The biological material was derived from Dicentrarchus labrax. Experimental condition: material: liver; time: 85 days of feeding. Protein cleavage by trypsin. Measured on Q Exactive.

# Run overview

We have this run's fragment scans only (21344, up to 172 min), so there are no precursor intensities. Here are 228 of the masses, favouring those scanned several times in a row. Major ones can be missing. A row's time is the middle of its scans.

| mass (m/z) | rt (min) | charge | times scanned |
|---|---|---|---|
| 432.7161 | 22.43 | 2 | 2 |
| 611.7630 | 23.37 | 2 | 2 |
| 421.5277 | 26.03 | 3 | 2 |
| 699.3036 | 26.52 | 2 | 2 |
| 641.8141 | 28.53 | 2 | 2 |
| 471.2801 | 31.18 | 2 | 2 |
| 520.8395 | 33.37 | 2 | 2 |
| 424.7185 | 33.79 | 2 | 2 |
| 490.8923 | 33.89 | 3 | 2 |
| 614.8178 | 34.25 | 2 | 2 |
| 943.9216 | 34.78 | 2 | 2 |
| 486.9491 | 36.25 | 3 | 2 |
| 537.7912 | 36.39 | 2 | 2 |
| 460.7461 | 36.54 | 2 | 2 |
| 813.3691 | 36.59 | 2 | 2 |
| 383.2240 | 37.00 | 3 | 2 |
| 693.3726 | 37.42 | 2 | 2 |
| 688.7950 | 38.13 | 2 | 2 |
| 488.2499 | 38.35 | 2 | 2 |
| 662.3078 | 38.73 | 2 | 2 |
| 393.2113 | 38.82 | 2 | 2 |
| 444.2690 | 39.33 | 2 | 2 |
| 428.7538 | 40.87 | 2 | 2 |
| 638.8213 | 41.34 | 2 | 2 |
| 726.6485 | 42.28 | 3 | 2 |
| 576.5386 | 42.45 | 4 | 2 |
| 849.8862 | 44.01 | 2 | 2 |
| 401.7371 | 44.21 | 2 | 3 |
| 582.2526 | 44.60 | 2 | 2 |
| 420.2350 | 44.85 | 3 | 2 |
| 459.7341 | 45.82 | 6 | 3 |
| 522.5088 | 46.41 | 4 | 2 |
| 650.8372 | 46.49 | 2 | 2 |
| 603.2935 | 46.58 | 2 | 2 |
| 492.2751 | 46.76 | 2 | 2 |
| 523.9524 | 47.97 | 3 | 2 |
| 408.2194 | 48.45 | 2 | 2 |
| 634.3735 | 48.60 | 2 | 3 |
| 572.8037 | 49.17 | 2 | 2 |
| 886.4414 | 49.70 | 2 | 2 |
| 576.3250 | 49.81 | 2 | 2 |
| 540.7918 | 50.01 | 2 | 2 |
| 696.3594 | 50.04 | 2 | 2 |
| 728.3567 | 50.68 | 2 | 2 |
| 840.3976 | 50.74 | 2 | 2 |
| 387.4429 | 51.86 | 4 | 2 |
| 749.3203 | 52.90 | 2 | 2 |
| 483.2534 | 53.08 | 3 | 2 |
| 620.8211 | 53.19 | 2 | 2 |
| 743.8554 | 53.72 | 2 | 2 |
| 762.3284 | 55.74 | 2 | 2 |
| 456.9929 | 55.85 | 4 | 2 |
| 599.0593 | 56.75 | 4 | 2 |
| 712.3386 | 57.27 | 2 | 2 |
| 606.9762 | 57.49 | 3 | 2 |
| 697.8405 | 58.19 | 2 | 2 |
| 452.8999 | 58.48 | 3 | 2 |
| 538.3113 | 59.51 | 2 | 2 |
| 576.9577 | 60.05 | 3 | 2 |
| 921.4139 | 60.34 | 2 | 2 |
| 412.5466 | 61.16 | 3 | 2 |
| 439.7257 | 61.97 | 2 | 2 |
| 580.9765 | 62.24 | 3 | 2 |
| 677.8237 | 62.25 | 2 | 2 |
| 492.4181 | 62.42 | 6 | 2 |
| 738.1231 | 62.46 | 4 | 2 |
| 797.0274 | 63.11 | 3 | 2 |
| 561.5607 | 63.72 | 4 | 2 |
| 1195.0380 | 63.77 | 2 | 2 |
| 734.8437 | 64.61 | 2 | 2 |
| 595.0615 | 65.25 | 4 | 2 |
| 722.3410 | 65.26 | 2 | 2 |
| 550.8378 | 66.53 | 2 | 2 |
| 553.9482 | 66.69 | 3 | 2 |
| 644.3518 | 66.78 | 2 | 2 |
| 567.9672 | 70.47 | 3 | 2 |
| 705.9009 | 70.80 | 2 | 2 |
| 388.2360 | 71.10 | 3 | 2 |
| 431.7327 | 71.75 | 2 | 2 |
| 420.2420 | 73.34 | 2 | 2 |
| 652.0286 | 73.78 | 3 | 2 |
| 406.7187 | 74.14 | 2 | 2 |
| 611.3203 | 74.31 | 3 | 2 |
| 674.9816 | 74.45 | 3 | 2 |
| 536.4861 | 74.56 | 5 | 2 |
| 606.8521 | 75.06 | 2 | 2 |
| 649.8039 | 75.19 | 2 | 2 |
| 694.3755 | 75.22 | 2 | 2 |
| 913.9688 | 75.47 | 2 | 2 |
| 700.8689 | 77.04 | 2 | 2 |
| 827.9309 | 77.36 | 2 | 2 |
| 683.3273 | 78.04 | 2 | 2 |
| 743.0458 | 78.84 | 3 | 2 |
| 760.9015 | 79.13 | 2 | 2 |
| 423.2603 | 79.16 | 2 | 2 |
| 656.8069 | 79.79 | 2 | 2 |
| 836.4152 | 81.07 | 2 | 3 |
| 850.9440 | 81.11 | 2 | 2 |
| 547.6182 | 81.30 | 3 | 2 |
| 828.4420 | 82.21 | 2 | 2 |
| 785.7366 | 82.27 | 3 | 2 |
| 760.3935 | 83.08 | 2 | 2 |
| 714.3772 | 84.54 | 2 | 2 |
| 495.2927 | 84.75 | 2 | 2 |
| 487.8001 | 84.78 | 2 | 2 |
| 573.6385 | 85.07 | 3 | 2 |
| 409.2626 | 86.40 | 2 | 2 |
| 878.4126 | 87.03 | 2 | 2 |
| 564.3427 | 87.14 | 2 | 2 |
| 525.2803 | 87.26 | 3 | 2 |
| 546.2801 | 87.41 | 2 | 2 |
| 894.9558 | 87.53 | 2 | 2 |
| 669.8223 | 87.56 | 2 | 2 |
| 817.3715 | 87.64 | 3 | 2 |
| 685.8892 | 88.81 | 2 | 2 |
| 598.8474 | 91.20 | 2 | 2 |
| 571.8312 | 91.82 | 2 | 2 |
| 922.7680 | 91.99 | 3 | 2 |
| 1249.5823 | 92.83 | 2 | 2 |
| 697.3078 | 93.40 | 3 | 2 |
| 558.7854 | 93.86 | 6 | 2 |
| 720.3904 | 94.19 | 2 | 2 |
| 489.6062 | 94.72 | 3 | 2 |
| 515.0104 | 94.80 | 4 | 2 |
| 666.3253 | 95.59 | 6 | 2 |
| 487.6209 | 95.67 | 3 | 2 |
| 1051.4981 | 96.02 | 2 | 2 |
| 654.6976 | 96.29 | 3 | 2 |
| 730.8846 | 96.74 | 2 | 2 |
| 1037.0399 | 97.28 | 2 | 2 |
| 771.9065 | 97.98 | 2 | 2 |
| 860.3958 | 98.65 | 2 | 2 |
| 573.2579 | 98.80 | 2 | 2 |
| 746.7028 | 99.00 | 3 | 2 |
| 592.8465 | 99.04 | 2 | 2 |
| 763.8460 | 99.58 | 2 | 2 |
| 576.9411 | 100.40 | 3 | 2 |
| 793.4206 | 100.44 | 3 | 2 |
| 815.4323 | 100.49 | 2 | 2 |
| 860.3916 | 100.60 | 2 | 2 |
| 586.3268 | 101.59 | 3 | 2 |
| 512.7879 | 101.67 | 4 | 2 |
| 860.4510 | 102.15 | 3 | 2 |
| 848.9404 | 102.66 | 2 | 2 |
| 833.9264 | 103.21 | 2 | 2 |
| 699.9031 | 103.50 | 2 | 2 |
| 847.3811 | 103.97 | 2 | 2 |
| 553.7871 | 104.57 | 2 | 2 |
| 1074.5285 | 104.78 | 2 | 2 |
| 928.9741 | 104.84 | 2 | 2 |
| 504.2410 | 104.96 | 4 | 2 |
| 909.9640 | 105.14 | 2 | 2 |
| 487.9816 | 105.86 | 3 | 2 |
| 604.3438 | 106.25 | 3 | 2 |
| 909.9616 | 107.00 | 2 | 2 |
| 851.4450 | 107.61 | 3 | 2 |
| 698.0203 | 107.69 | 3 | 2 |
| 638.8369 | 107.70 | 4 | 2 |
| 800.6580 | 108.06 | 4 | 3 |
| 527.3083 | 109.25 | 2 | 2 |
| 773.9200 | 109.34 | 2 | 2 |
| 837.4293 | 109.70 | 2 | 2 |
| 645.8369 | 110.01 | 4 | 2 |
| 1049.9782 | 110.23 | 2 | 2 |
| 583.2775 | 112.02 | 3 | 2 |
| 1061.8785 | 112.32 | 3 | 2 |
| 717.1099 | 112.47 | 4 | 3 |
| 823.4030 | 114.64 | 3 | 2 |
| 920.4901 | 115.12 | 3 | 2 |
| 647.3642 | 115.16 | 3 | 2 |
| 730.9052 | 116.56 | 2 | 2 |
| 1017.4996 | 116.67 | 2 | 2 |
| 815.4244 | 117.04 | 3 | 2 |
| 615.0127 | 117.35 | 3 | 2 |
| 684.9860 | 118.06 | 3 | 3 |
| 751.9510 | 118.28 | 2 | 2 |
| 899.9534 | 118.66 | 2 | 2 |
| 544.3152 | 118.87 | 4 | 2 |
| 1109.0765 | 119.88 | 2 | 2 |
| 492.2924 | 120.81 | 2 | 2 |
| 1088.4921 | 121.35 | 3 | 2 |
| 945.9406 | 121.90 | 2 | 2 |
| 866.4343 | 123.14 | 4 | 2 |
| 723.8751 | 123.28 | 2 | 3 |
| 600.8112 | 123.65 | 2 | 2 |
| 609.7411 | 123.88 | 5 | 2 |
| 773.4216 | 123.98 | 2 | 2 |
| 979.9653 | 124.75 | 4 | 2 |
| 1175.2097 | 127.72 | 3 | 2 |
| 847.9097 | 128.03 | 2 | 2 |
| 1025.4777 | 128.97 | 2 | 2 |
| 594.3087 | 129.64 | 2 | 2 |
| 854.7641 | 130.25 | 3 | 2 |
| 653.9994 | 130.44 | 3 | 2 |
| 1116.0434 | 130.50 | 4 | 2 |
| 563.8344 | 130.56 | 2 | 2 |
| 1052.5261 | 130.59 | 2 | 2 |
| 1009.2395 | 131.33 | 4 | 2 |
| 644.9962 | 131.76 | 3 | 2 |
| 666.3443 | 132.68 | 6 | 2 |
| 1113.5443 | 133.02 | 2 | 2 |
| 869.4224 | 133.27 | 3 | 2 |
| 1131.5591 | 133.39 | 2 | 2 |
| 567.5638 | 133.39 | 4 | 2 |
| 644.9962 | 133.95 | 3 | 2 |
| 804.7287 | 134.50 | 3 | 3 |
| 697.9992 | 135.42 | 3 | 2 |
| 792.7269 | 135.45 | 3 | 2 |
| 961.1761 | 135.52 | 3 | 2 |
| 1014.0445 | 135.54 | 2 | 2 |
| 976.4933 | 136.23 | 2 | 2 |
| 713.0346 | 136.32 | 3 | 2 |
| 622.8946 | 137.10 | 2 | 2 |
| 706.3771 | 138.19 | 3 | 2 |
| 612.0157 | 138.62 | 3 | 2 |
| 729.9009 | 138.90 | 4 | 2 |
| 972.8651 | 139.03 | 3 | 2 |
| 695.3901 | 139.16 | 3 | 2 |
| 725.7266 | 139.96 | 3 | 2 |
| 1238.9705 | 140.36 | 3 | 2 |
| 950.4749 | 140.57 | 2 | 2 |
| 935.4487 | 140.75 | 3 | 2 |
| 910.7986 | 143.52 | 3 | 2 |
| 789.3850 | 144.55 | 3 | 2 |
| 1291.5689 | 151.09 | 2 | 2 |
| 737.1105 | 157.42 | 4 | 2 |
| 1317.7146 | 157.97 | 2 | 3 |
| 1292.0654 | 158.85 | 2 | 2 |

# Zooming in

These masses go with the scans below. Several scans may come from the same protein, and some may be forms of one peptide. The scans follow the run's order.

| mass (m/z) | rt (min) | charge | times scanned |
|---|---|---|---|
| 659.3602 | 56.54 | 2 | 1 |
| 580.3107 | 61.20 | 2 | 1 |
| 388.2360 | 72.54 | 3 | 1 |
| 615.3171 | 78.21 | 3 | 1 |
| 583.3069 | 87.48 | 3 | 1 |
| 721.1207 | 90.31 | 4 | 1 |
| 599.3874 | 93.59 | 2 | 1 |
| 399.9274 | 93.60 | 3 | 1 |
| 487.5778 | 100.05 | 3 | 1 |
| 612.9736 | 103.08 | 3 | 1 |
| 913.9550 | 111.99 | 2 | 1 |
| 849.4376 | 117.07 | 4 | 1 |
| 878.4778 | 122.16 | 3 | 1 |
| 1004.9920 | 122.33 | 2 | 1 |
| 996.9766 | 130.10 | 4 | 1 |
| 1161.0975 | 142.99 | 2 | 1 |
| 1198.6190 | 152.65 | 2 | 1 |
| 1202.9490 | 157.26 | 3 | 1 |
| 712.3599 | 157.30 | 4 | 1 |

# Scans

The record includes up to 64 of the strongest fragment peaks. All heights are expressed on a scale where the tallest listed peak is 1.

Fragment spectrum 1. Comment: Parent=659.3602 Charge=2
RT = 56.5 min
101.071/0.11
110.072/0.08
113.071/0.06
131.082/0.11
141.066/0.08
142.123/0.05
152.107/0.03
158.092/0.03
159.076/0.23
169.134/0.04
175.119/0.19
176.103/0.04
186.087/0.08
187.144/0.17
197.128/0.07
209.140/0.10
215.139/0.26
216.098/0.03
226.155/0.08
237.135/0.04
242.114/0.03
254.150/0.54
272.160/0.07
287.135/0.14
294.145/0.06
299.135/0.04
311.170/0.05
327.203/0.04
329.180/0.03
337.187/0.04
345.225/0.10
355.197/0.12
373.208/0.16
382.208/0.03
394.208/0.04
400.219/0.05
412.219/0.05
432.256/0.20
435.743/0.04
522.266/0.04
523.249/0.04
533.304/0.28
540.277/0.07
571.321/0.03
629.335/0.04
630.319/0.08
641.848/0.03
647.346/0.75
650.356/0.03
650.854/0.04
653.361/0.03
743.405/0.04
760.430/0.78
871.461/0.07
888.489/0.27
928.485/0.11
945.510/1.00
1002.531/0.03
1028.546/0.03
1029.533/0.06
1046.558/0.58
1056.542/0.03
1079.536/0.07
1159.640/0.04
Best hit: GTLTGQLNTSGLR, 99%
Source protein: 2-oxoadipate dehydrogenase complex component E1 (A0A8C4IHJ2)
Interpreted peaks: [(101.071, "immonium Q"), (131.082, "a(2)"), (141.066, "b(2)-H2O"), (158.092, "y(1)-NH3"), (159.076, "b(2)"), (175.119, "y(1)"), (186.087, "int. GQ"), (187.144, "int. TL-CO"), (197.128, "int. TL-H2O"), (215.139, "int. TL"), (216.098, "int. NT"), (254.150, "b(3)-H2O"), (272.160, "b(3)"), (287.135, "int. TGQ"), (311.170, "int. LNT-H2O"), (329.180, "int. LNT"), (345.225, "y(3)"), (355.197, "b(4)-H2O"), (373.208, "b(4)"), (400.219, "int. LTGQ"), (412.219, "b(5)-H2O"), (432.256, "y(4)"), (435.743, "y(8)-H2O^2+"), (533.304, "y(5)"), (540.277, "b(6)-H2O"), (571.321, "y(11)-H2O^2+"), (629.335, "y(6)-H2O"), (630.319, "y(6)-NH3"), (647.346, "y(6)"), (650.356, "precursor-H2O^2+"), (650.854, "precursor-H2O^2+ isotope"), (653.361, "b(7)-H2O"), (743.405, "y(7)-NH3"), (760.430, "y(7)"), (871.461, "y(8)-NH3"), (888.489, "y(8)"), (928.485, "y(9)-NH3"), (945.510, "y(9)"), (1028.546, "y(10)-H2O"), (1029.533, "y(10)-NH3"), (1046.558, "y(10)"), (1159.640, "y(11)")]

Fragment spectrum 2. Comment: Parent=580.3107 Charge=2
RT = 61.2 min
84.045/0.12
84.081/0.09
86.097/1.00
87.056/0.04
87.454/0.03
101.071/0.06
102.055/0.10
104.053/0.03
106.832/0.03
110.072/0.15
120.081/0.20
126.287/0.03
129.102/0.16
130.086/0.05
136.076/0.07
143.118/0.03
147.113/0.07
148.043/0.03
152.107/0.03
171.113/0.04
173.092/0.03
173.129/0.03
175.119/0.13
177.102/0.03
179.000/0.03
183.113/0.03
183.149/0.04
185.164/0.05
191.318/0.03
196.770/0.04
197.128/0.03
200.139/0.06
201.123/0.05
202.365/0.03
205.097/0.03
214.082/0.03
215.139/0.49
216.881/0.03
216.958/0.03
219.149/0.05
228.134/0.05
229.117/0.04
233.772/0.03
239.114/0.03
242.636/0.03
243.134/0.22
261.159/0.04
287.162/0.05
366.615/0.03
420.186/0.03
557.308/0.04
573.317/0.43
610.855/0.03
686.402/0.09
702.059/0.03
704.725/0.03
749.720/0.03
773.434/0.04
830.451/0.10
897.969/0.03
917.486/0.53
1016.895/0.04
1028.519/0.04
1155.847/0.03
Best hit: LESGSLPMAVR, 99%
Source protein: Protein transport protein Sec24C (sec24c, A0A8C4IK23)
Interpreted peaks: [(84.045, "immonium E-H2O"), (86.097, "immonium L/I"), (102.055, "immonium E"), (104.053, "immonium M"), (143.118, "int. AV-CO"), (171.113, "int. AV"), (173.129, "int. SL-CO"), (175.119, "y(1)"), (183.113, "int. SL-H2O"), (201.123, "int. SL"), (215.139, "a(2)"), (243.134, "b(2)"), (287.162, "y(5)^2+"), (573.317, "y(5)"), (686.402, "y(6)"), (773.434, "y(7)"), (830.451, "y(8)"), (917.486, "y(9)"), (1028.519, "y(10)-H2O")]

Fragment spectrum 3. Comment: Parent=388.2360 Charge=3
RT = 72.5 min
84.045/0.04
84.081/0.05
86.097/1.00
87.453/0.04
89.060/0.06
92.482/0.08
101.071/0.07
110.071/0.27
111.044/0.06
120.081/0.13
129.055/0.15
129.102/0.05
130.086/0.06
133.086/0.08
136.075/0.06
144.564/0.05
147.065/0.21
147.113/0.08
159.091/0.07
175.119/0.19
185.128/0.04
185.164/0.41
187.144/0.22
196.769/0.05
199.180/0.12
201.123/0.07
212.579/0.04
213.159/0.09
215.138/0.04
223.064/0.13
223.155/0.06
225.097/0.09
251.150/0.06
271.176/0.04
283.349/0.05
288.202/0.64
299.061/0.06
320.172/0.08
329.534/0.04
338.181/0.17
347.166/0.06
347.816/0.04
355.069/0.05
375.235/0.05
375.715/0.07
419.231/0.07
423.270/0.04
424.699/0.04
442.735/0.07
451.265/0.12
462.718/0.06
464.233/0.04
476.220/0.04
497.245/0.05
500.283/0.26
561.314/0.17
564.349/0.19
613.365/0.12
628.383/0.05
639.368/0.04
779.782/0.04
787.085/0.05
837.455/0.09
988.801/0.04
Best hit: VLISHLPDLR, 99%
Source protein: phosphoenolpyruvate carboxykinase (GTP) (pck2, A0A8C4DW15)
Interpreted peaks: [(86.097, "immonium L/I"), (110.071, "immonium H"), (175.119, "y(1)"), (185.164, "a(2)"), (201.123, "int. IS"), (213.159, "b(2)"), (223.155, "int. HL-CO"), (225.097, "int. SH"), (251.150, "int. HL"), (271.176, "y(2)-NH3"), (288.202, "y(2)"), (320.172, "int. ISH-H2O"), (338.181, "int. ISH"), (375.715, "y(6)^2+"), (419.231, "y(7)^2+"), (451.265, "int. LISH"), (500.283, "y(4)"), (613.365, "y(5)"), (837.455, "y(7)")]

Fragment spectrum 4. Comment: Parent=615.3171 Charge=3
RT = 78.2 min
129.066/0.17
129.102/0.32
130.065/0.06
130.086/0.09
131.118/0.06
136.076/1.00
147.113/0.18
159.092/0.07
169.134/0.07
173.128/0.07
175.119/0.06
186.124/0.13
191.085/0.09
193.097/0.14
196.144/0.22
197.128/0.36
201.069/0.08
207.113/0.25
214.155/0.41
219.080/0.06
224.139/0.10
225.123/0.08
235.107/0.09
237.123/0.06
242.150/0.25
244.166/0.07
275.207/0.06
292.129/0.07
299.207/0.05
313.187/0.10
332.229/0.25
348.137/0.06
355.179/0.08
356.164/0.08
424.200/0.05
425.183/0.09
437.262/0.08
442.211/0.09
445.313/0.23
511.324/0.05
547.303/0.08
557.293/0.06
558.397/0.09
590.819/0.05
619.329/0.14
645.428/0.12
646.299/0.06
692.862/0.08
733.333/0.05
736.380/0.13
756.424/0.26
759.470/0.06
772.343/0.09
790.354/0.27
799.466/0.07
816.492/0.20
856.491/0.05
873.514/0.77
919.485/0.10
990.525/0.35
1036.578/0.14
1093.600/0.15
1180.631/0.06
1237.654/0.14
Best hit: QIMSFGSGYGGNSLLGKK, 99%
Source protein: phosphoenolpyruvate carboxykinase (GTP) (pck2, A0A8C4DW15)
Interpreted peaks: [(129.102, "y(1)-H2O"), (130.086, "y(1)-NH3"), (136.076, "immonium Y"), (147.113, "y(1)"), (186.124, "int. GK"), (191.085, "int. MS-CO"), (201.069, "int. MS-H2O"), (207.113, "int. SF-CO"), (214.155, "a(2)"), (219.080, "int. MS"), (224.139, "b(2)-H2O"), (225.123, "b(2)-NH3"), (235.107, "int. SF"), (242.150, "b(2)"), (275.207, "y(2)"), (292.129, "int. SFG"), (299.207, "int. LGK"), (332.229, "y(3)"), (355.179, "b(3)-H2O"), (356.164, "b(3)-NH3"), (437.262, "y(9)^2+"), (442.211, "b(4)-H2O"), (445.313, "y(4)"), (547.303, "y(11)^2+"), (558.397, "y(5)"), (590.819, "y(12)^2+"), (619.329, "y(13)^2+"), (645.428, "y(6)"), (646.299, "b(6)-H2O"), (692.862, "y(14)^2+"), (733.333, "b(7)-H2O"), (736.380, "y(15)^2+"), (759.470, "y(7)"), (790.354, "b(8)-H2O"), (799.466, "y(8)-NH3"), (816.492, "y(8)"), (856.491, "y(9)-NH3"), (873.514, "y(9)"), (1036.578, "y(10)"), (1093.600, "y(11)"), (1180.631, "y(12)"), (1237.654, "y(13)")]

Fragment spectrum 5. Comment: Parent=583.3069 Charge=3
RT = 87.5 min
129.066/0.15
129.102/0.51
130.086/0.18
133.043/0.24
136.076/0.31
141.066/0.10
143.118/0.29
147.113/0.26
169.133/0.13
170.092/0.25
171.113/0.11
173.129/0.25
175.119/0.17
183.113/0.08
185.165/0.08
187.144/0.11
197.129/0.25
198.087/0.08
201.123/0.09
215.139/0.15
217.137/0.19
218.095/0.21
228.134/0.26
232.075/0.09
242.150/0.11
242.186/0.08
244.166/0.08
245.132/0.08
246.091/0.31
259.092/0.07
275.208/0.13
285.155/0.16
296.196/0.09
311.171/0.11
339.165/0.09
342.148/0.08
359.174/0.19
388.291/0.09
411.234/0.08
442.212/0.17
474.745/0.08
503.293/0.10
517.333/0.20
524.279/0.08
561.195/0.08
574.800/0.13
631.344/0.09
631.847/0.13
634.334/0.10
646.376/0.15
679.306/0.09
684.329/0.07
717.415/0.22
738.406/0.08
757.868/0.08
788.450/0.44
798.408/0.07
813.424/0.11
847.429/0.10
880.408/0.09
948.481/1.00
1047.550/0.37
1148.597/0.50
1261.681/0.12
Best hit: none found

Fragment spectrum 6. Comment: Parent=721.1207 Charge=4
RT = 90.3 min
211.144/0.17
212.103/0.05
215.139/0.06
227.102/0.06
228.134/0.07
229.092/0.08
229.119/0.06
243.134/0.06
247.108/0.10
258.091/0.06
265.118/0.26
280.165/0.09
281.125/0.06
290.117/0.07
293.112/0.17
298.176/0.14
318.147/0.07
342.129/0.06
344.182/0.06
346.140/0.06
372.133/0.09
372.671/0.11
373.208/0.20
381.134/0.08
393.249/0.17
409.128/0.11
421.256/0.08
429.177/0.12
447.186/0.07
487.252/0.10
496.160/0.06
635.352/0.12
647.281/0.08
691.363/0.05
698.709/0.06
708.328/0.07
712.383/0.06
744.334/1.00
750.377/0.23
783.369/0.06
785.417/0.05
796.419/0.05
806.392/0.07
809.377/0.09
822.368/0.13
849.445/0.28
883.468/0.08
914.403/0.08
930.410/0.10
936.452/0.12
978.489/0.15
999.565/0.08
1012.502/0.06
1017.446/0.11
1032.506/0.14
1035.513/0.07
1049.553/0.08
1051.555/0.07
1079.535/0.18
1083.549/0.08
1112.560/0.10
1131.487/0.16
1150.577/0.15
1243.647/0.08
Best hit: C[Carbamidomethyl]Q[Ammonia-loss]HSLGRPLPLKAPLVNSWPC[Carbamidomethyl]NPEK, 40%; else something unlisted, 60%
Source protein: phosphoenolpyruvate carboxykinase (GTP) (pck2, A0A8C4DW15), if the peptide is right
Interpreted peaks: [(372.133, "int. PC[Carbamidomethyl]N"), (372.671, "y(6)^2+"), (373.208, "y(3)"), (381.134, "a(3)"), (409.128, "b(3)"), (487.252, "y(4)"), (496.160, "b(4)"), (647.281, "y(5)"), (712.383, "b(13)-H2O^2+"), (744.334, "y(6)"), (822.368, "b(7)"), (930.410, "y(7)"), (1017.446, "y(8)"), (1032.506, "b(9)"), (1131.487, "y(9)")]

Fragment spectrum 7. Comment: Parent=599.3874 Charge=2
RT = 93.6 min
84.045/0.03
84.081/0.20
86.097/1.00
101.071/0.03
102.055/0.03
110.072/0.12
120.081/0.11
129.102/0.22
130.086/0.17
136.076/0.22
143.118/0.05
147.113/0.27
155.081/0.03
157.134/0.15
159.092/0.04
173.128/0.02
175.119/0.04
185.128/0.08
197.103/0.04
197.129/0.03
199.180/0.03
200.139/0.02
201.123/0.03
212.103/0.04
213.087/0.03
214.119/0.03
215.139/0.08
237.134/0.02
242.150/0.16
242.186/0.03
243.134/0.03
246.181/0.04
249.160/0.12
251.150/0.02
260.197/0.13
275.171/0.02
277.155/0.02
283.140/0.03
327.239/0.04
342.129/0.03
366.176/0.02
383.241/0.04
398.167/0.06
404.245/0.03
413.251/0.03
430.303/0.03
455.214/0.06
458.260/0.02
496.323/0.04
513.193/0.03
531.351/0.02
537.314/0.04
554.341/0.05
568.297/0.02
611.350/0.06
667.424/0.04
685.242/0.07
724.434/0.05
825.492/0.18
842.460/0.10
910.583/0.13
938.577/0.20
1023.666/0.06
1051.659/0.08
Best hit: GRLNLLTGLLK, 99%
Source protein: 2-oxoadipate dehydrogenase complex component E1 (A0A8C4IHJ2)
Interpreted peaks: [(84.081, "immonium K-NH3"), (86.097, "immonium L/I"), (129.102, "y(1)-H2O"), (130.086, "y(1)-NH3"), (147.113, "y(1)"), (197.103, "b(2)-NH3"), (197.129, "int. LT-H2O"), (215.139, "int. LT"), (242.186, "y(2)-H2O"), (260.197, "y(2)"), (404.245, "b(8)-H2O^2+"), (413.251, "b(8)^2+"), (430.303, "y(4)"), (531.351, "y(5)"), (537.314, "b(5)-NH3"), (554.341, "b(5)"), (667.424, "b(6)"), (825.492, "b(8)"), (910.583, "a(9)"), (938.577, "b(9)"), (1023.666, "a(10)"), (1051.659, "b(10)")]

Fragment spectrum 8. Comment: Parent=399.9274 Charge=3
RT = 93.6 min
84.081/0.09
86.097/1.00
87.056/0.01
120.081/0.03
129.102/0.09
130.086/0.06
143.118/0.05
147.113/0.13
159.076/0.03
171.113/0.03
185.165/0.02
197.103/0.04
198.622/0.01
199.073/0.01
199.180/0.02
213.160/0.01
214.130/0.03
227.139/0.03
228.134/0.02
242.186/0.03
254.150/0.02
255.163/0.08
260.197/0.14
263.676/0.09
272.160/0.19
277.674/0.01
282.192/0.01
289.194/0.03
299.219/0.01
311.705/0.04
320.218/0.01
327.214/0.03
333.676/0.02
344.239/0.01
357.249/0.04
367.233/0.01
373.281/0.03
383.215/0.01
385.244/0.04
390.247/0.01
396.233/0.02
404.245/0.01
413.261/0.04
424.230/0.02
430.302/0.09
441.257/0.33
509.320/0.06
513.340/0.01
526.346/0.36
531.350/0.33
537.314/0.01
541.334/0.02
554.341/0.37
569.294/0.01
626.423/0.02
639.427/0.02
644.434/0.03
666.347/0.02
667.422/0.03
The same neutral mass as scan 7, at another charge and at about the same time. The peaks in common include scan 7's b(5), b(6), y(1), y(2), y(4) and y(5).
Best hit: GRLNLLTGLLK, 99%
Source protein: 2-oxoadipate dehydrogenase complex component E1 (A0A8C4IHJ2)
Interpreted peaks: [(84.081, "immonium K-NH3"), (86.097, "immonium L/I"), (87.056, "immonium N"), (129.102, "y(1)-H2O"), (130.086, "y(1)-NH3"), (143.118, "int. GL-CO"), (147.113, "y(1)"), (159.076, "int. TG"), (171.113, "int. GL"), (197.103, "b(2)-NH3"), (214.130, "b(2)"), (228.134, "int. LN"), (242.186, "y(2)-H2O"), (254.150, "int. LTG-H2O"), (260.197, "y(2)"), (272.160, "int. LTG"), (277.674, "b(5)^2+"), (299.219, "a(3)"), (327.214, "b(3)"), (373.281, "y(3)"), (385.244, "int. LLTG"), (404.245, "b(8)-H2O^2+"), (413.261, "a(4)"), (424.230, "b(4)-NH3"), (430.302, "y(4)"), (441.257, "b(4)"), (513.340, "y(5)-H2O"), (526.346, "a(5)"), (531.350, "y(5)"), (537.314, "b(5)-NH3"), (554.341, "b(5)"), (626.423, "y(6)-H2O"), (639.427, "a(6)"), (644.434, "y(6)"), (667.422, "b(6)")]

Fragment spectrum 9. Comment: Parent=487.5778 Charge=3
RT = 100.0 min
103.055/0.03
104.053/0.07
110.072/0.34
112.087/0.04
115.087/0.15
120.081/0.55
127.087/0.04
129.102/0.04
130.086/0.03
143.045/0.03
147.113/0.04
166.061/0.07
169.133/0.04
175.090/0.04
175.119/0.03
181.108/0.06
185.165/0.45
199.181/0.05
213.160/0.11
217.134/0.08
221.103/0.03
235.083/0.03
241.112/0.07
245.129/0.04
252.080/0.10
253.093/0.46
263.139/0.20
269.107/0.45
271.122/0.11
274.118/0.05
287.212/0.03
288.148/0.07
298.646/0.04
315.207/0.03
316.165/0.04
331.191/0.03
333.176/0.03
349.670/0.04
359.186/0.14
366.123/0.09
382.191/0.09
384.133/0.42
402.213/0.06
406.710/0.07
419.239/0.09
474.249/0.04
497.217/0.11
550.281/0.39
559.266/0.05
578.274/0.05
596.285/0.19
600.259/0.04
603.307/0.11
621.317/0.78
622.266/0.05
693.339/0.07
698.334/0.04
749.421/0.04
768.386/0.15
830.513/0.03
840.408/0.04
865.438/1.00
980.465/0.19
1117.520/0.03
Best hit: VIMHDPFAMRPF, 99%
Source protein: phosphoenolpyruvate carboxykinase (GTP) (pck2, A0A8C4DW15)
Interpreted peaks: [(104.053, "immonium M"), (110.072, "immonium H"), (112.087, "immonium R-NH3"), (120.081, "immonium F"), (185.165, "a(2)"), (213.160, "b(2)"), (241.112, "int. MH-CO"), (245.129, "y(2)-H2O"), (253.093, "int. HD"), (263.139, "y(2)"), (269.107, "int. MH"), (288.148, "int. MR"), (298.646, "b(5)^2+"), (316.165, "int. PFA"), (359.186, "int. AMR"), (382.191, "int. IMH"), (384.133, "int. MHD"), (402.213, "y(3)-NH3"), (419.239, "y(3)"), (497.217, "int. IMHD"), (550.281, "y(4)"), (559.266, "y(9)^2+"), (578.274, "b(5)-H2O"), (596.285, "b(5)"), (603.307, "int. PFAMR"), (621.317, "y(5)"), (693.339, "b(6)"), (768.386, "y(6)"), (840.408, "b(7)"), (865.438, "y(7)"), (980.465, "y(8)"), (1117.520, "y(9)")]

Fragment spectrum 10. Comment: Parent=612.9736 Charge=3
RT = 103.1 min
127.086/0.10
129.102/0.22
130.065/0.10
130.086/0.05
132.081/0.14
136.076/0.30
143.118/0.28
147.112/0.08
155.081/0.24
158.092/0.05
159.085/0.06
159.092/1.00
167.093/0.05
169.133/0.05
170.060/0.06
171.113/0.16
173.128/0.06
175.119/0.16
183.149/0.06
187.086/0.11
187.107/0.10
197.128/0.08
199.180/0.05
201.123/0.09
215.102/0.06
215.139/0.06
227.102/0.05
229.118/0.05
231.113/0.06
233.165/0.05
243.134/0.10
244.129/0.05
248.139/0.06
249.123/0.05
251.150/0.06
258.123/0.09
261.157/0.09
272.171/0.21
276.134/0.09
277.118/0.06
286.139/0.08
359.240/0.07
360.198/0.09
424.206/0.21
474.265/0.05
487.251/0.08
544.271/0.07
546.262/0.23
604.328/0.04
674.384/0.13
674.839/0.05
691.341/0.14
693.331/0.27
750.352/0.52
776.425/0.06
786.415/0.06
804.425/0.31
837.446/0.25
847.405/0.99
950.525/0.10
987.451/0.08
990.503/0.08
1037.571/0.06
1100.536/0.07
Best hit: KDATGAFLWPGFGENAR, 99%
Source protein: phosphoenolpyruvate carboxykinase (GTP) (pck2, A0A8C4DW15)
Interpreted peaks: [(127.086, "int. PG-CO"), (155.081, "int. PG"), (158.092, "y(1)-NH3"), (159.092, "immonium W"), (175.119, "y(1)"), (227.102, "b(2)-NH3"), (233.165, "int. FL-CO"), (244.129, "b(2)"), (261.157, "int. FL"), (276.134, "int. GAF"), (360.198, "y(3)"), (424.206, "y(8)^2+"), (544.271, "b(6)"), (546.262, "y(5)"), (674.839, "b(13)^2+"), (691.341, "b(7)"), (693.331, "y(6)"), (750.352, "y(7)"), (776.425, "a(8)"), (786.415, "b(8)-H2O"), (804.425, "b(8)"), (847.405, "y(8)"), (990.503, "b(9)")]

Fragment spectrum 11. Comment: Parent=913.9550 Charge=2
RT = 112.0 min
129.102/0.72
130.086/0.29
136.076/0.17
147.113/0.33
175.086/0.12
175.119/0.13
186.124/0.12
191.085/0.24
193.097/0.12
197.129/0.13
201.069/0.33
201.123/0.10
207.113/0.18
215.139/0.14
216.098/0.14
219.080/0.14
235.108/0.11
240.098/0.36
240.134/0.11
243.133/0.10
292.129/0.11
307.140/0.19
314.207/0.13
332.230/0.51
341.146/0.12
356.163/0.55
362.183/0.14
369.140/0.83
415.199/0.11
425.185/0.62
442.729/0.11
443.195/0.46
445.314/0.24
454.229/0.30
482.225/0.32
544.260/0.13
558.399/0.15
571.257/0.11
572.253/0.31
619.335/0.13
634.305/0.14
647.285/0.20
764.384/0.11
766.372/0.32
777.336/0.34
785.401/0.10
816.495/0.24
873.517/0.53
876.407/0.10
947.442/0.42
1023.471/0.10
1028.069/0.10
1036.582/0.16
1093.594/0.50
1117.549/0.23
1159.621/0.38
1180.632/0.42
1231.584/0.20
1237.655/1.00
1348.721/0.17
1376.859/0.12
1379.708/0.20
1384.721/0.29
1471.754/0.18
Compared with scan 4, the neutral mass is about 17.03 Da lighter. The peaks in common include scan 4's y(5), y(8), y(9), y(10), y(11), y(12), y(13) and y(13)^2+.
Best hit: [Gln->pyro-Glu]-QIMSFGSGYGGNSLLGKK, 99%
Source protein: phosphoenolpyruvate carboxykinase (GTP) (pck2, A0A8C4DW15)
Interpreted peaks: [(129.102, "y(1)-H2O"), (130.086, "y(1)-NH3"), (136.076, "immonium Y"), (147.113, "y(1)"), (186.124, "int. GK"), (191.085, "int. MS-CO"), (197.129, "a(2)"), (201.069, "int. MS-H2O"), (201.123, "int. SL"), (207.113, "b(2)-H2O"), (219.080, "int. MS"), (235.108, "int. SF"), (292.129, "int. SFG"), (314.207, "int. SLL"), (332.230, "y(3)"), (356.163, "b(3)"), (415.199, "a(4)"), (425.185, "b(4)-H2O"), (443.195, "b(4)"), (445.314, "y(4)"), (558.399, "y(5)"), (572.253, "b(5)-H2O"), (619.335, "y(13)^2+"), (647.285, "b(6)"), (816.495, "y(8)"), (873.517, "y(9)"), (1036.582, "y(10)"), (1093.594, "y(11)"), (1180.632, "y(12)"), (1237.655, "y(13)"), (1384.721, "y(14)"), (1471.754, "y(15)")]

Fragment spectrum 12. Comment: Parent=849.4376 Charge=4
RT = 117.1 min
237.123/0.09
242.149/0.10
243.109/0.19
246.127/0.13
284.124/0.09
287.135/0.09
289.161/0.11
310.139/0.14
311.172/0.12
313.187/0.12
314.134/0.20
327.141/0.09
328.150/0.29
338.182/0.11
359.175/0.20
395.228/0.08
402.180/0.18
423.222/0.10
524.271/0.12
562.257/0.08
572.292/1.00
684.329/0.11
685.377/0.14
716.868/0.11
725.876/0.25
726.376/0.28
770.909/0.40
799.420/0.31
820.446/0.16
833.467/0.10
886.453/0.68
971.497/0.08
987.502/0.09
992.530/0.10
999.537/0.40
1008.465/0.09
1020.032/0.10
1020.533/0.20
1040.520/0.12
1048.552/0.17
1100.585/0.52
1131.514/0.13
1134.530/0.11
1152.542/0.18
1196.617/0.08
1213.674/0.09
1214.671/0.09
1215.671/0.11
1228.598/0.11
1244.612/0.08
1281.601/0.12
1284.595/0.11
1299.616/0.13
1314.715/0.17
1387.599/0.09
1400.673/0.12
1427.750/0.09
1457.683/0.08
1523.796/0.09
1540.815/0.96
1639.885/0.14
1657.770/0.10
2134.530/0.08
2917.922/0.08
Best hit: VVC[Carbamidomethyl]LQVHGDGSFTGQGIVPETLTLSNLPHYR, 99%
Source protein: 2-oxoadipate dehydrogenase complex component E1 (A0A8C4IHJ2)
Interpreted peaks: [(242.149, "int. LQ"), (243.109, "int. GQG"), (287.135, "int. TGQ"), (310.139, "int. PET-H2O"), (328.150, "int. PET"), (338.182, "y(2)"), (359.175, "b(3)"), (402.180, "int. C[Carbamidomethyl]LQ"), (572.292, "y(4)"), (685.377, "y(5)"), (770.909, "y(13)^2+"), (799.420, "y(6)"), (820.446, "y(14)^2+"), (886.453, "y(7)"), (999.537, "y(8)"), (1048.552, "y(19)^2+"), (1100.585, "y(9)"), (1134.530, "b(11)-H2O"), (1152.542, "b(11)"), (1213.674, "y(10)"), (1214.671, "y(10) isotope"), (1215.671, "y(10) 2nd isotope"), (1281.601, "b(12)-H2O"), (1299.616, "b(12)"), (1314.715, "y(11)"), (1400.673, "b(13)"), (1457.683, "b(14)"), (1523.796, "y(13)-NH3"), (1540.815, "y(13)"), (1639.885, "y(14)")]

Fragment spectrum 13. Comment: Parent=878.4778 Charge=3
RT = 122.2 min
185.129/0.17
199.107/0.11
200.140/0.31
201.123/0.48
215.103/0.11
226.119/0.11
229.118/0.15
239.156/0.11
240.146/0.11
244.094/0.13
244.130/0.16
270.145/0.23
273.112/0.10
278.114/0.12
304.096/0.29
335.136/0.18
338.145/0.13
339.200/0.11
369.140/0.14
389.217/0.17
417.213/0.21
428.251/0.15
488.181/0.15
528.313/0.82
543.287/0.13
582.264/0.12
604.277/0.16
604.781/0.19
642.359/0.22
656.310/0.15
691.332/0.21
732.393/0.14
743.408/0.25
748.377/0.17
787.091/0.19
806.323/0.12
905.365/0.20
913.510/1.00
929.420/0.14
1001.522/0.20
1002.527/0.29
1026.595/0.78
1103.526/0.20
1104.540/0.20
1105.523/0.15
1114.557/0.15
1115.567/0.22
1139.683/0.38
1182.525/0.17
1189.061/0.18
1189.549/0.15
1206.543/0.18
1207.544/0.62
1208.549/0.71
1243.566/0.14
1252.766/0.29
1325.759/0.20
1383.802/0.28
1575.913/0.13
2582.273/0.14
Best hit: IAKDEGWLAEHMLILGITNPQGVK, 90%
Source protein: phosphoenolpyruvate carboxykinase (GTP) (pck2, A0A8C4DW15)
Interpreted peaks: [(185.129, "b(2)"), (270.145, "b(5)-H2O^2+"), (338.145, "int. AEH"), (428.251, "b(4)"), (488.181, "int. DEGW"), (528.313, "y(5)"), (642.359, "y(6)"), (691.332, "b(12)^2+"), (743.408, "y(7)"), (913.510, "y(9)"), (1026.595, "y(10)"), (1139.683, "y(11)"), (1252.766, "y(12)"), (1383.802, "y(13)")]

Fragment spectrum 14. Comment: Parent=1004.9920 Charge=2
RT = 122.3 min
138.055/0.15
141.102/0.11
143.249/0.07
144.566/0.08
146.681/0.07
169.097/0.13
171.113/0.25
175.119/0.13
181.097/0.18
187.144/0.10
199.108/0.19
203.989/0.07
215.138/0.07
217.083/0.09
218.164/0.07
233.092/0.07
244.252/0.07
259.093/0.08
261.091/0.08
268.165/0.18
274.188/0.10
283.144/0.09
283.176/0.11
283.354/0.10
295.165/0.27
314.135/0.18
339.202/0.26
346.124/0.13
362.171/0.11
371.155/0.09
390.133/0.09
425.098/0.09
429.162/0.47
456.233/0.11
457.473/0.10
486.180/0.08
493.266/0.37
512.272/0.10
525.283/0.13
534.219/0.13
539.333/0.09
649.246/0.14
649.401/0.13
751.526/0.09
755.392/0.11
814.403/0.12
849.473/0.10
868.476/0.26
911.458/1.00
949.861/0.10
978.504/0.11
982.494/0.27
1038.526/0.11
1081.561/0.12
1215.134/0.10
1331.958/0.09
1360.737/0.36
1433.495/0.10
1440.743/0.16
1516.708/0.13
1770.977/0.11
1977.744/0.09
Best hit: YGPTDDPSVVEKDLPTYL, 90%
Source protein: phospholipid-hydroperoxide glutathione peroxidase (A0A8C4NUE5)
Interpreted peaks: [(295.165, "y(2)"), (493.266, "y(4)"), (534.219, "b(5)"), (649.246, "b(6)"), (849.473, "y(7)"), (1360.737, "y(12)"), (1516.708, "b(14)")]

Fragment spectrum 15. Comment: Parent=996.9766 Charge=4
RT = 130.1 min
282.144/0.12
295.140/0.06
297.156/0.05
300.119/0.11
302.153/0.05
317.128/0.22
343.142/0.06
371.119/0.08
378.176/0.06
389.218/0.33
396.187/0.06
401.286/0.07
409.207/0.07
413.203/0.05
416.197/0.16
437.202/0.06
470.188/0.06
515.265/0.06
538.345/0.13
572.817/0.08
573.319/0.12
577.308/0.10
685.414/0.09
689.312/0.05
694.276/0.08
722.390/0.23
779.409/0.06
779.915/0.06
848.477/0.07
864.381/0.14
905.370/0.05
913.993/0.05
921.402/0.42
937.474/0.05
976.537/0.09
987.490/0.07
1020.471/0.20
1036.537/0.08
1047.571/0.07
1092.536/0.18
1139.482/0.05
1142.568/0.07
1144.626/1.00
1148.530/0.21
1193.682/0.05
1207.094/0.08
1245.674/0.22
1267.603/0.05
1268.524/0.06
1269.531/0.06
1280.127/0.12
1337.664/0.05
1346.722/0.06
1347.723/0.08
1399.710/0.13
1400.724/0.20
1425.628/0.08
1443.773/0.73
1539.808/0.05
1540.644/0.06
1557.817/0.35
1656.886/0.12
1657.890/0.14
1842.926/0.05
Best hit: FLQMC[Carbamidomethyl]DSKEEGVDGDTVNMAVVNPTTPAQYFHLLR isolated at M+2, 99%
Source protein: 2-oxoadipate dehydrogenase complex component E1 (A0A8C4IHJ2)
Interpreted peaks: [(297.156, "int. PAQ"), (302.153, "int. MAV"), (317.128, "int. NMA"), (389.218, "b(3)"), (401.286, "y(3)"), (416.197, "int. VNMA"), (538.345, "y(4)"), (572.817, "y(9)^2+"), (573.319, "y(9)^2+ isotope"), (685.414, "y(5)"), (722.390, "y(12)^2+"), (779.409, "y(13)^2+"), (779.915, "y(13)^2+ isotope"), (848.477, "y(6)"), (913.993, "y(16)^2+"), (976.537, "y(7)"), (1036.537, "y(18)^2+"), (1047.571, "y(8)"), (1139.482, "b(9)"), (1144.626, "y(9)"), (1245.674, "y(10)"), (1268.524, "b(10)"), (1269.531, "b(10) isotope"), (1280.127, "y(23)^2+"), (1346.722, "y(11)"), (1347.723, "y(11) isotope"), (1443.773, "y(12)"), (1539.808, "y(13)-H2O"), (1557.817, "y(13)"), (1656.886, "y(14)"), (1657.890, "y(14) isotope")]

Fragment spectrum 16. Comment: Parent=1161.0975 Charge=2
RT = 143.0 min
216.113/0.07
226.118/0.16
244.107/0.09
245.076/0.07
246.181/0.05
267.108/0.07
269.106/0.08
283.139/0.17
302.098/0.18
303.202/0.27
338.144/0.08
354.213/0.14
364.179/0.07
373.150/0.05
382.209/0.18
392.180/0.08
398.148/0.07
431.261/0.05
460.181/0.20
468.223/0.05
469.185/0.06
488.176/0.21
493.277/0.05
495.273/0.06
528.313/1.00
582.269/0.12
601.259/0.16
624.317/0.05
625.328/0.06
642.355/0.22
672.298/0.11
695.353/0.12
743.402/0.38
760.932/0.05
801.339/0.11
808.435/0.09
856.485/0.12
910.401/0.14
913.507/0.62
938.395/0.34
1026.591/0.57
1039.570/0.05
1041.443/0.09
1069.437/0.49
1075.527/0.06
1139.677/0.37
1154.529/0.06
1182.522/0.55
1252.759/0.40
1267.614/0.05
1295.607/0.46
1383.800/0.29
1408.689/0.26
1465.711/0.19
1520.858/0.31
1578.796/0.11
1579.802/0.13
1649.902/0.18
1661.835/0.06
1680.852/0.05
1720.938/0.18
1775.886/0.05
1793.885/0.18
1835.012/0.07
Against scan 13, this peptide measures about 312.23 Da lighter. The peaks in common include scan 13's y(5), y(6), y(7), y(9), y(10), y(11), y(12) and y(13).
Best hit: DEGWLAEHMLILGITNPQGVK, 99%
Source protein: phosphoenolpyruvate carboxykinase (GTP) (pck2, A0A8C4DW15)
Interpreted peaks: [(216.113, "int. GW-CO"), (226.118, "int. PQ"), (244.107, "int. GW"), (245.076, "b(2)"), (246.181, "y(2)"), (267.108, "int. EH"), (269.106, "int. HM"), (283.139, "int. PQG"), (302.098, "b(3)"), (303.202, "y(3)"), (338.144, "int. AEH"), (373.150, "int. EGW"), (382.209, "int. PQGV"), (398.148, "int. EHM"), (431.261, "y(4)"), (460.181, "a(4)"), (469.185, "int. AEHM"), (488.176, "b(4)"), (495.273, "int. HMLI"), (528.313, "y(5)"), (601.259, "b(5)"), (625.328, "y(6)-NH3"), (642.355, "y(6)"), (672.298, "b(6)"), (743.402, "y(7)"), (760.932, "y(14)^2+"), (801.339, "b(7)"), (856.485, "y(8)"), (910.401, "a(8)"), (913.507, "y(9)"), (938.395, "b(8)"), (1026.591, "y(10)"), (1041.443, "a(9)"), (1069.437, "b(9)"), (1139.677, "y(11)"), (1154.529, "a(10)"), (1182.522, "b(10)"), (1252.759, "y(12)"), (1267.614, "a(11)"), (1295.607, "b(11)"), (1383.800, "y(13)"), (1408.689, "b(12)"), (1465.711, "b(13)"), (1520.858, "y(14)"), (1578.796, "b(14)"), (1579.802, "b(14) isotope"), (1649.902, "y(15)"), (1661.835, "b(15)-H2O"), (1720.938, "y(16)"), (1775.886, "b(16)-H2O"), (1793.885, "b(16)")]

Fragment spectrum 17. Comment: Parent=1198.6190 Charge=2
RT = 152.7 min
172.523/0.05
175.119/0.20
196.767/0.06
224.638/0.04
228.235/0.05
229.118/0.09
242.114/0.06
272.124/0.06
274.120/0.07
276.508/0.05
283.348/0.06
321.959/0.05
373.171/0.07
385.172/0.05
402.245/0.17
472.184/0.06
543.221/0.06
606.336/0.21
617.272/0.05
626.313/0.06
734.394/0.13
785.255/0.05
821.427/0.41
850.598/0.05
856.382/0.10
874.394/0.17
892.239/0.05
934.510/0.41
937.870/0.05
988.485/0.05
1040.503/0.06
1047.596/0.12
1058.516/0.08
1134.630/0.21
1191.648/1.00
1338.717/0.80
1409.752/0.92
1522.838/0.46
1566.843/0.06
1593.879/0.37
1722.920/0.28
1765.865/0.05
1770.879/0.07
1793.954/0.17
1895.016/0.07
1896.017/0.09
Best hit: LDWSTAEALAFGSLLSQGFNIR, 99%
Source protein: 2-oxoadipate dehydrogenase complex component E1 (A0A8C4IHJ2)
Interpreted peaks: [(175.119, "y(1)"), (229.118, "b(2)"), (272.124, "int. AEA"), (274.120, "int. WS"), (373.171, "int. TAEA"), (402.245, "y(3)"), (606.336, "y(5)"), (734.394, "y(6)"), (821.427, "y(7)"), (856.382, "b(8)-H2O"), (874.394, "b(8)"), (934.510, "y(8)"), (1040.503, "b(10)-H2O"), (1047.596, "y(9)"), (1058.516, "b(10)"), (1134.630, "y(10)"), (1191.648, "y(11)"), (1338.717, "y(12)"), (1409.752, "y(13)"), (1522.838, "y(14)"), (1593.879, "y(15)"), (1722.920, "y(16)"), (1793.954, "y(17)"), (1895.016, "y(18)"), (1896.017, "y(18) isotope")]

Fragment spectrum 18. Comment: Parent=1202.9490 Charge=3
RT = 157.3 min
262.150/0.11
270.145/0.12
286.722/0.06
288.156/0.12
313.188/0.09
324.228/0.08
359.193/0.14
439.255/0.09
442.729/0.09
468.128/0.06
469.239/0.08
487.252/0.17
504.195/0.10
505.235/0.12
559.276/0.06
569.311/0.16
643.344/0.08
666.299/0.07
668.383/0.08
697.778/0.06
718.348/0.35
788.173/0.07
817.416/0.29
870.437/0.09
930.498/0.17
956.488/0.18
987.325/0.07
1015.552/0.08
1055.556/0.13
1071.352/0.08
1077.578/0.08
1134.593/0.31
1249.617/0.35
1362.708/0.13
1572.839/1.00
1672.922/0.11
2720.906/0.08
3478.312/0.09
Best hit: SSLAQPQMLVVSDVSDMFVPLLDGFLVNVNESR, 90%
Source protein: Protein transport protein Sec24C (sec24c, A0A8C4IK23)
Interpreted peaks: [(262.150, "y(2)"), (270.145, "b(3)-H2O"), (288.156, "b(3)"), (313.188, "int. LAQ"), (324.228, "int. PLL"), (359.193, "b(4)"), (439.255, "int. PLLD"), (469.239, "b(5)-H2O"), (487.252, "b(5)"), (505.235, "y(4)"), (569.311, "int. PQMLV"), (643.344, "int. PLLDGF"), (668.383, "int. PQMLVV"), (718.348, "y(6)"), (817.416, "y(7)"), (930.498, "y(8)"), (956.488, "b(9)"), (1055.556, "b(10)"), (1077.578, "y(9)"), (1134.593, "y(10)"), (1249.617, "y(11)"), (1362.708, "y(12)"), (1572.839, "y(14)")]

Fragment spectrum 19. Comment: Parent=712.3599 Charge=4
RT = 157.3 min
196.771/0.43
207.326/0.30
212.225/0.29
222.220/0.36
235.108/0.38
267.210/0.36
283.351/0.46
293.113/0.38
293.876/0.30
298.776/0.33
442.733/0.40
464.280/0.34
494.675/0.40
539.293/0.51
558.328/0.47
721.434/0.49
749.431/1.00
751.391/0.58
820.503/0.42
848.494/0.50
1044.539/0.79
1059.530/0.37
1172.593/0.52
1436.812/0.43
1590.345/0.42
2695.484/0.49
Best hit: RPEGVPLVYESFNWQHGVFVGAAMR, 90%
Source protein: phosphoenolpyruvate carboxykinase (GTP) (pck2, A0A8C4DW15)
Interpreted peaks: [(539.293, "b(5)"), (721.434, "a(7)"), (749.431, "b(7)"), (751.391, "y(7)"), (820.503, "a(8)"), (848.494, "b(8)"), (1044.539, "y(10)"), (1172.593, "y(11)")]

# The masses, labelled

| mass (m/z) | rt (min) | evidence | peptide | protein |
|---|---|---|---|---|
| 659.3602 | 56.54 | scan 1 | GTLTGQLNTSGLR | 2-oxoadipate dehydrogenase complex component E1 (A0A8C4IHJ2) |
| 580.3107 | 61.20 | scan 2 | LESGSLPMAVR | sec24c |
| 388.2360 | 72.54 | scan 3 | VLISHLPDLR | pck2 |
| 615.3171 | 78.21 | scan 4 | QIMSFGSGYGGNSLLGKK | pck2 |
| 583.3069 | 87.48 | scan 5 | unknown | - |
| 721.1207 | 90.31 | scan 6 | C[Carbamidomethyl]Q[Ammonia-loss]HSLGRPLPLKAPLVNSWPC[Carbamidomethyl]NPEK (only a guess) | pck2, if the peptide is right |
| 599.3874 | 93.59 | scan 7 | GRLNLLTGLLK | 2-oxoadipate dehydrogenase complex component E1 (A0A8C4IHJ2) |
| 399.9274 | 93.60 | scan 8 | GRLNLLTGLLK | 2-oxoadipate dehydrogenase complex component E1 (A0A8C4IHJ2) |
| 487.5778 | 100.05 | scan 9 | VIMHDPFAMRPF | pck2 |
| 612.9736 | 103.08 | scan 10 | KDATGAFLWPGFGENAR | pck2 |
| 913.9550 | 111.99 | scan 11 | [Gln->pyro-Glu]-QIMSFGSGYGGNSLLGKK | pck2 |
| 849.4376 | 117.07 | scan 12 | VVC[Carbamidomethyl]LQVHGDGSFTGQGIVPETLTLSNLPHYR | 2-oxoadipate dehydrogenase complex component E1 (A0A8C4IHJ2) |
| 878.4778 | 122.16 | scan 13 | IAKDEGWLAEHMLILGITNPQGVK | pck2 |
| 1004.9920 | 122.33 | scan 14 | YGPTDDPSVVEKDLPTYL | phospholipid-hydroperoxide glutathione peroxidase (A0A8C4NUE5) |
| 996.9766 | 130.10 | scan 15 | FLQMC[Carbamidomethyl]DSKEEGVDGDTVNMAVVNPTTPAQYFHLLR isolated at M+2 | 2-oxoadipate dehydrogenase complex component E1 (A0A8C4IHJ2) |
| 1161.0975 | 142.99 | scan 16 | DEGWLAEHMLILGITNPQGVK | pck2 |
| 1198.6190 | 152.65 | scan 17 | LDWSTAEALAFGSLLSQGFNIR | 2-oxoadipate dehydrogenase complex component E1 (A0A8C4IHJ2) |
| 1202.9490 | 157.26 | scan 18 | SSLAQPQMLVVSDVSDMFVPLLDGFLVNVNESR | sec24c |
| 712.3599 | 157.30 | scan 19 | RPEGVPLVYESFNWQHGVFVGAAMR | pck2 |

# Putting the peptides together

- Scans 1, 7, 8, 12, 15 and 17: 5 peptides of 2-oxoadipate dehydrogenase complex component E1 (A0A8C4IHJ2). These scans cover residues 101-113, 232-242, 332-362, 576-597 and 723-757 of its 925 residues.
- Scans 2 and 18: 2 peptides of Protein transport protein Sec24C (sec24c, A0A8C4IK23). These scans cover residues 747-779 and 1141-1151 of its 1276 residues.
- Scans 3, 4, 9, 10, 11, 13, 16 and 19: 7 peptides of phosphoenolpyruvate carboxykinase (GTP) (pck2, A0A8C4DW15). These scans cover residues 247-274, 284-307, 466-490, 503-514 and 549-565 of its 655 residues. Scan 6 may belong here too.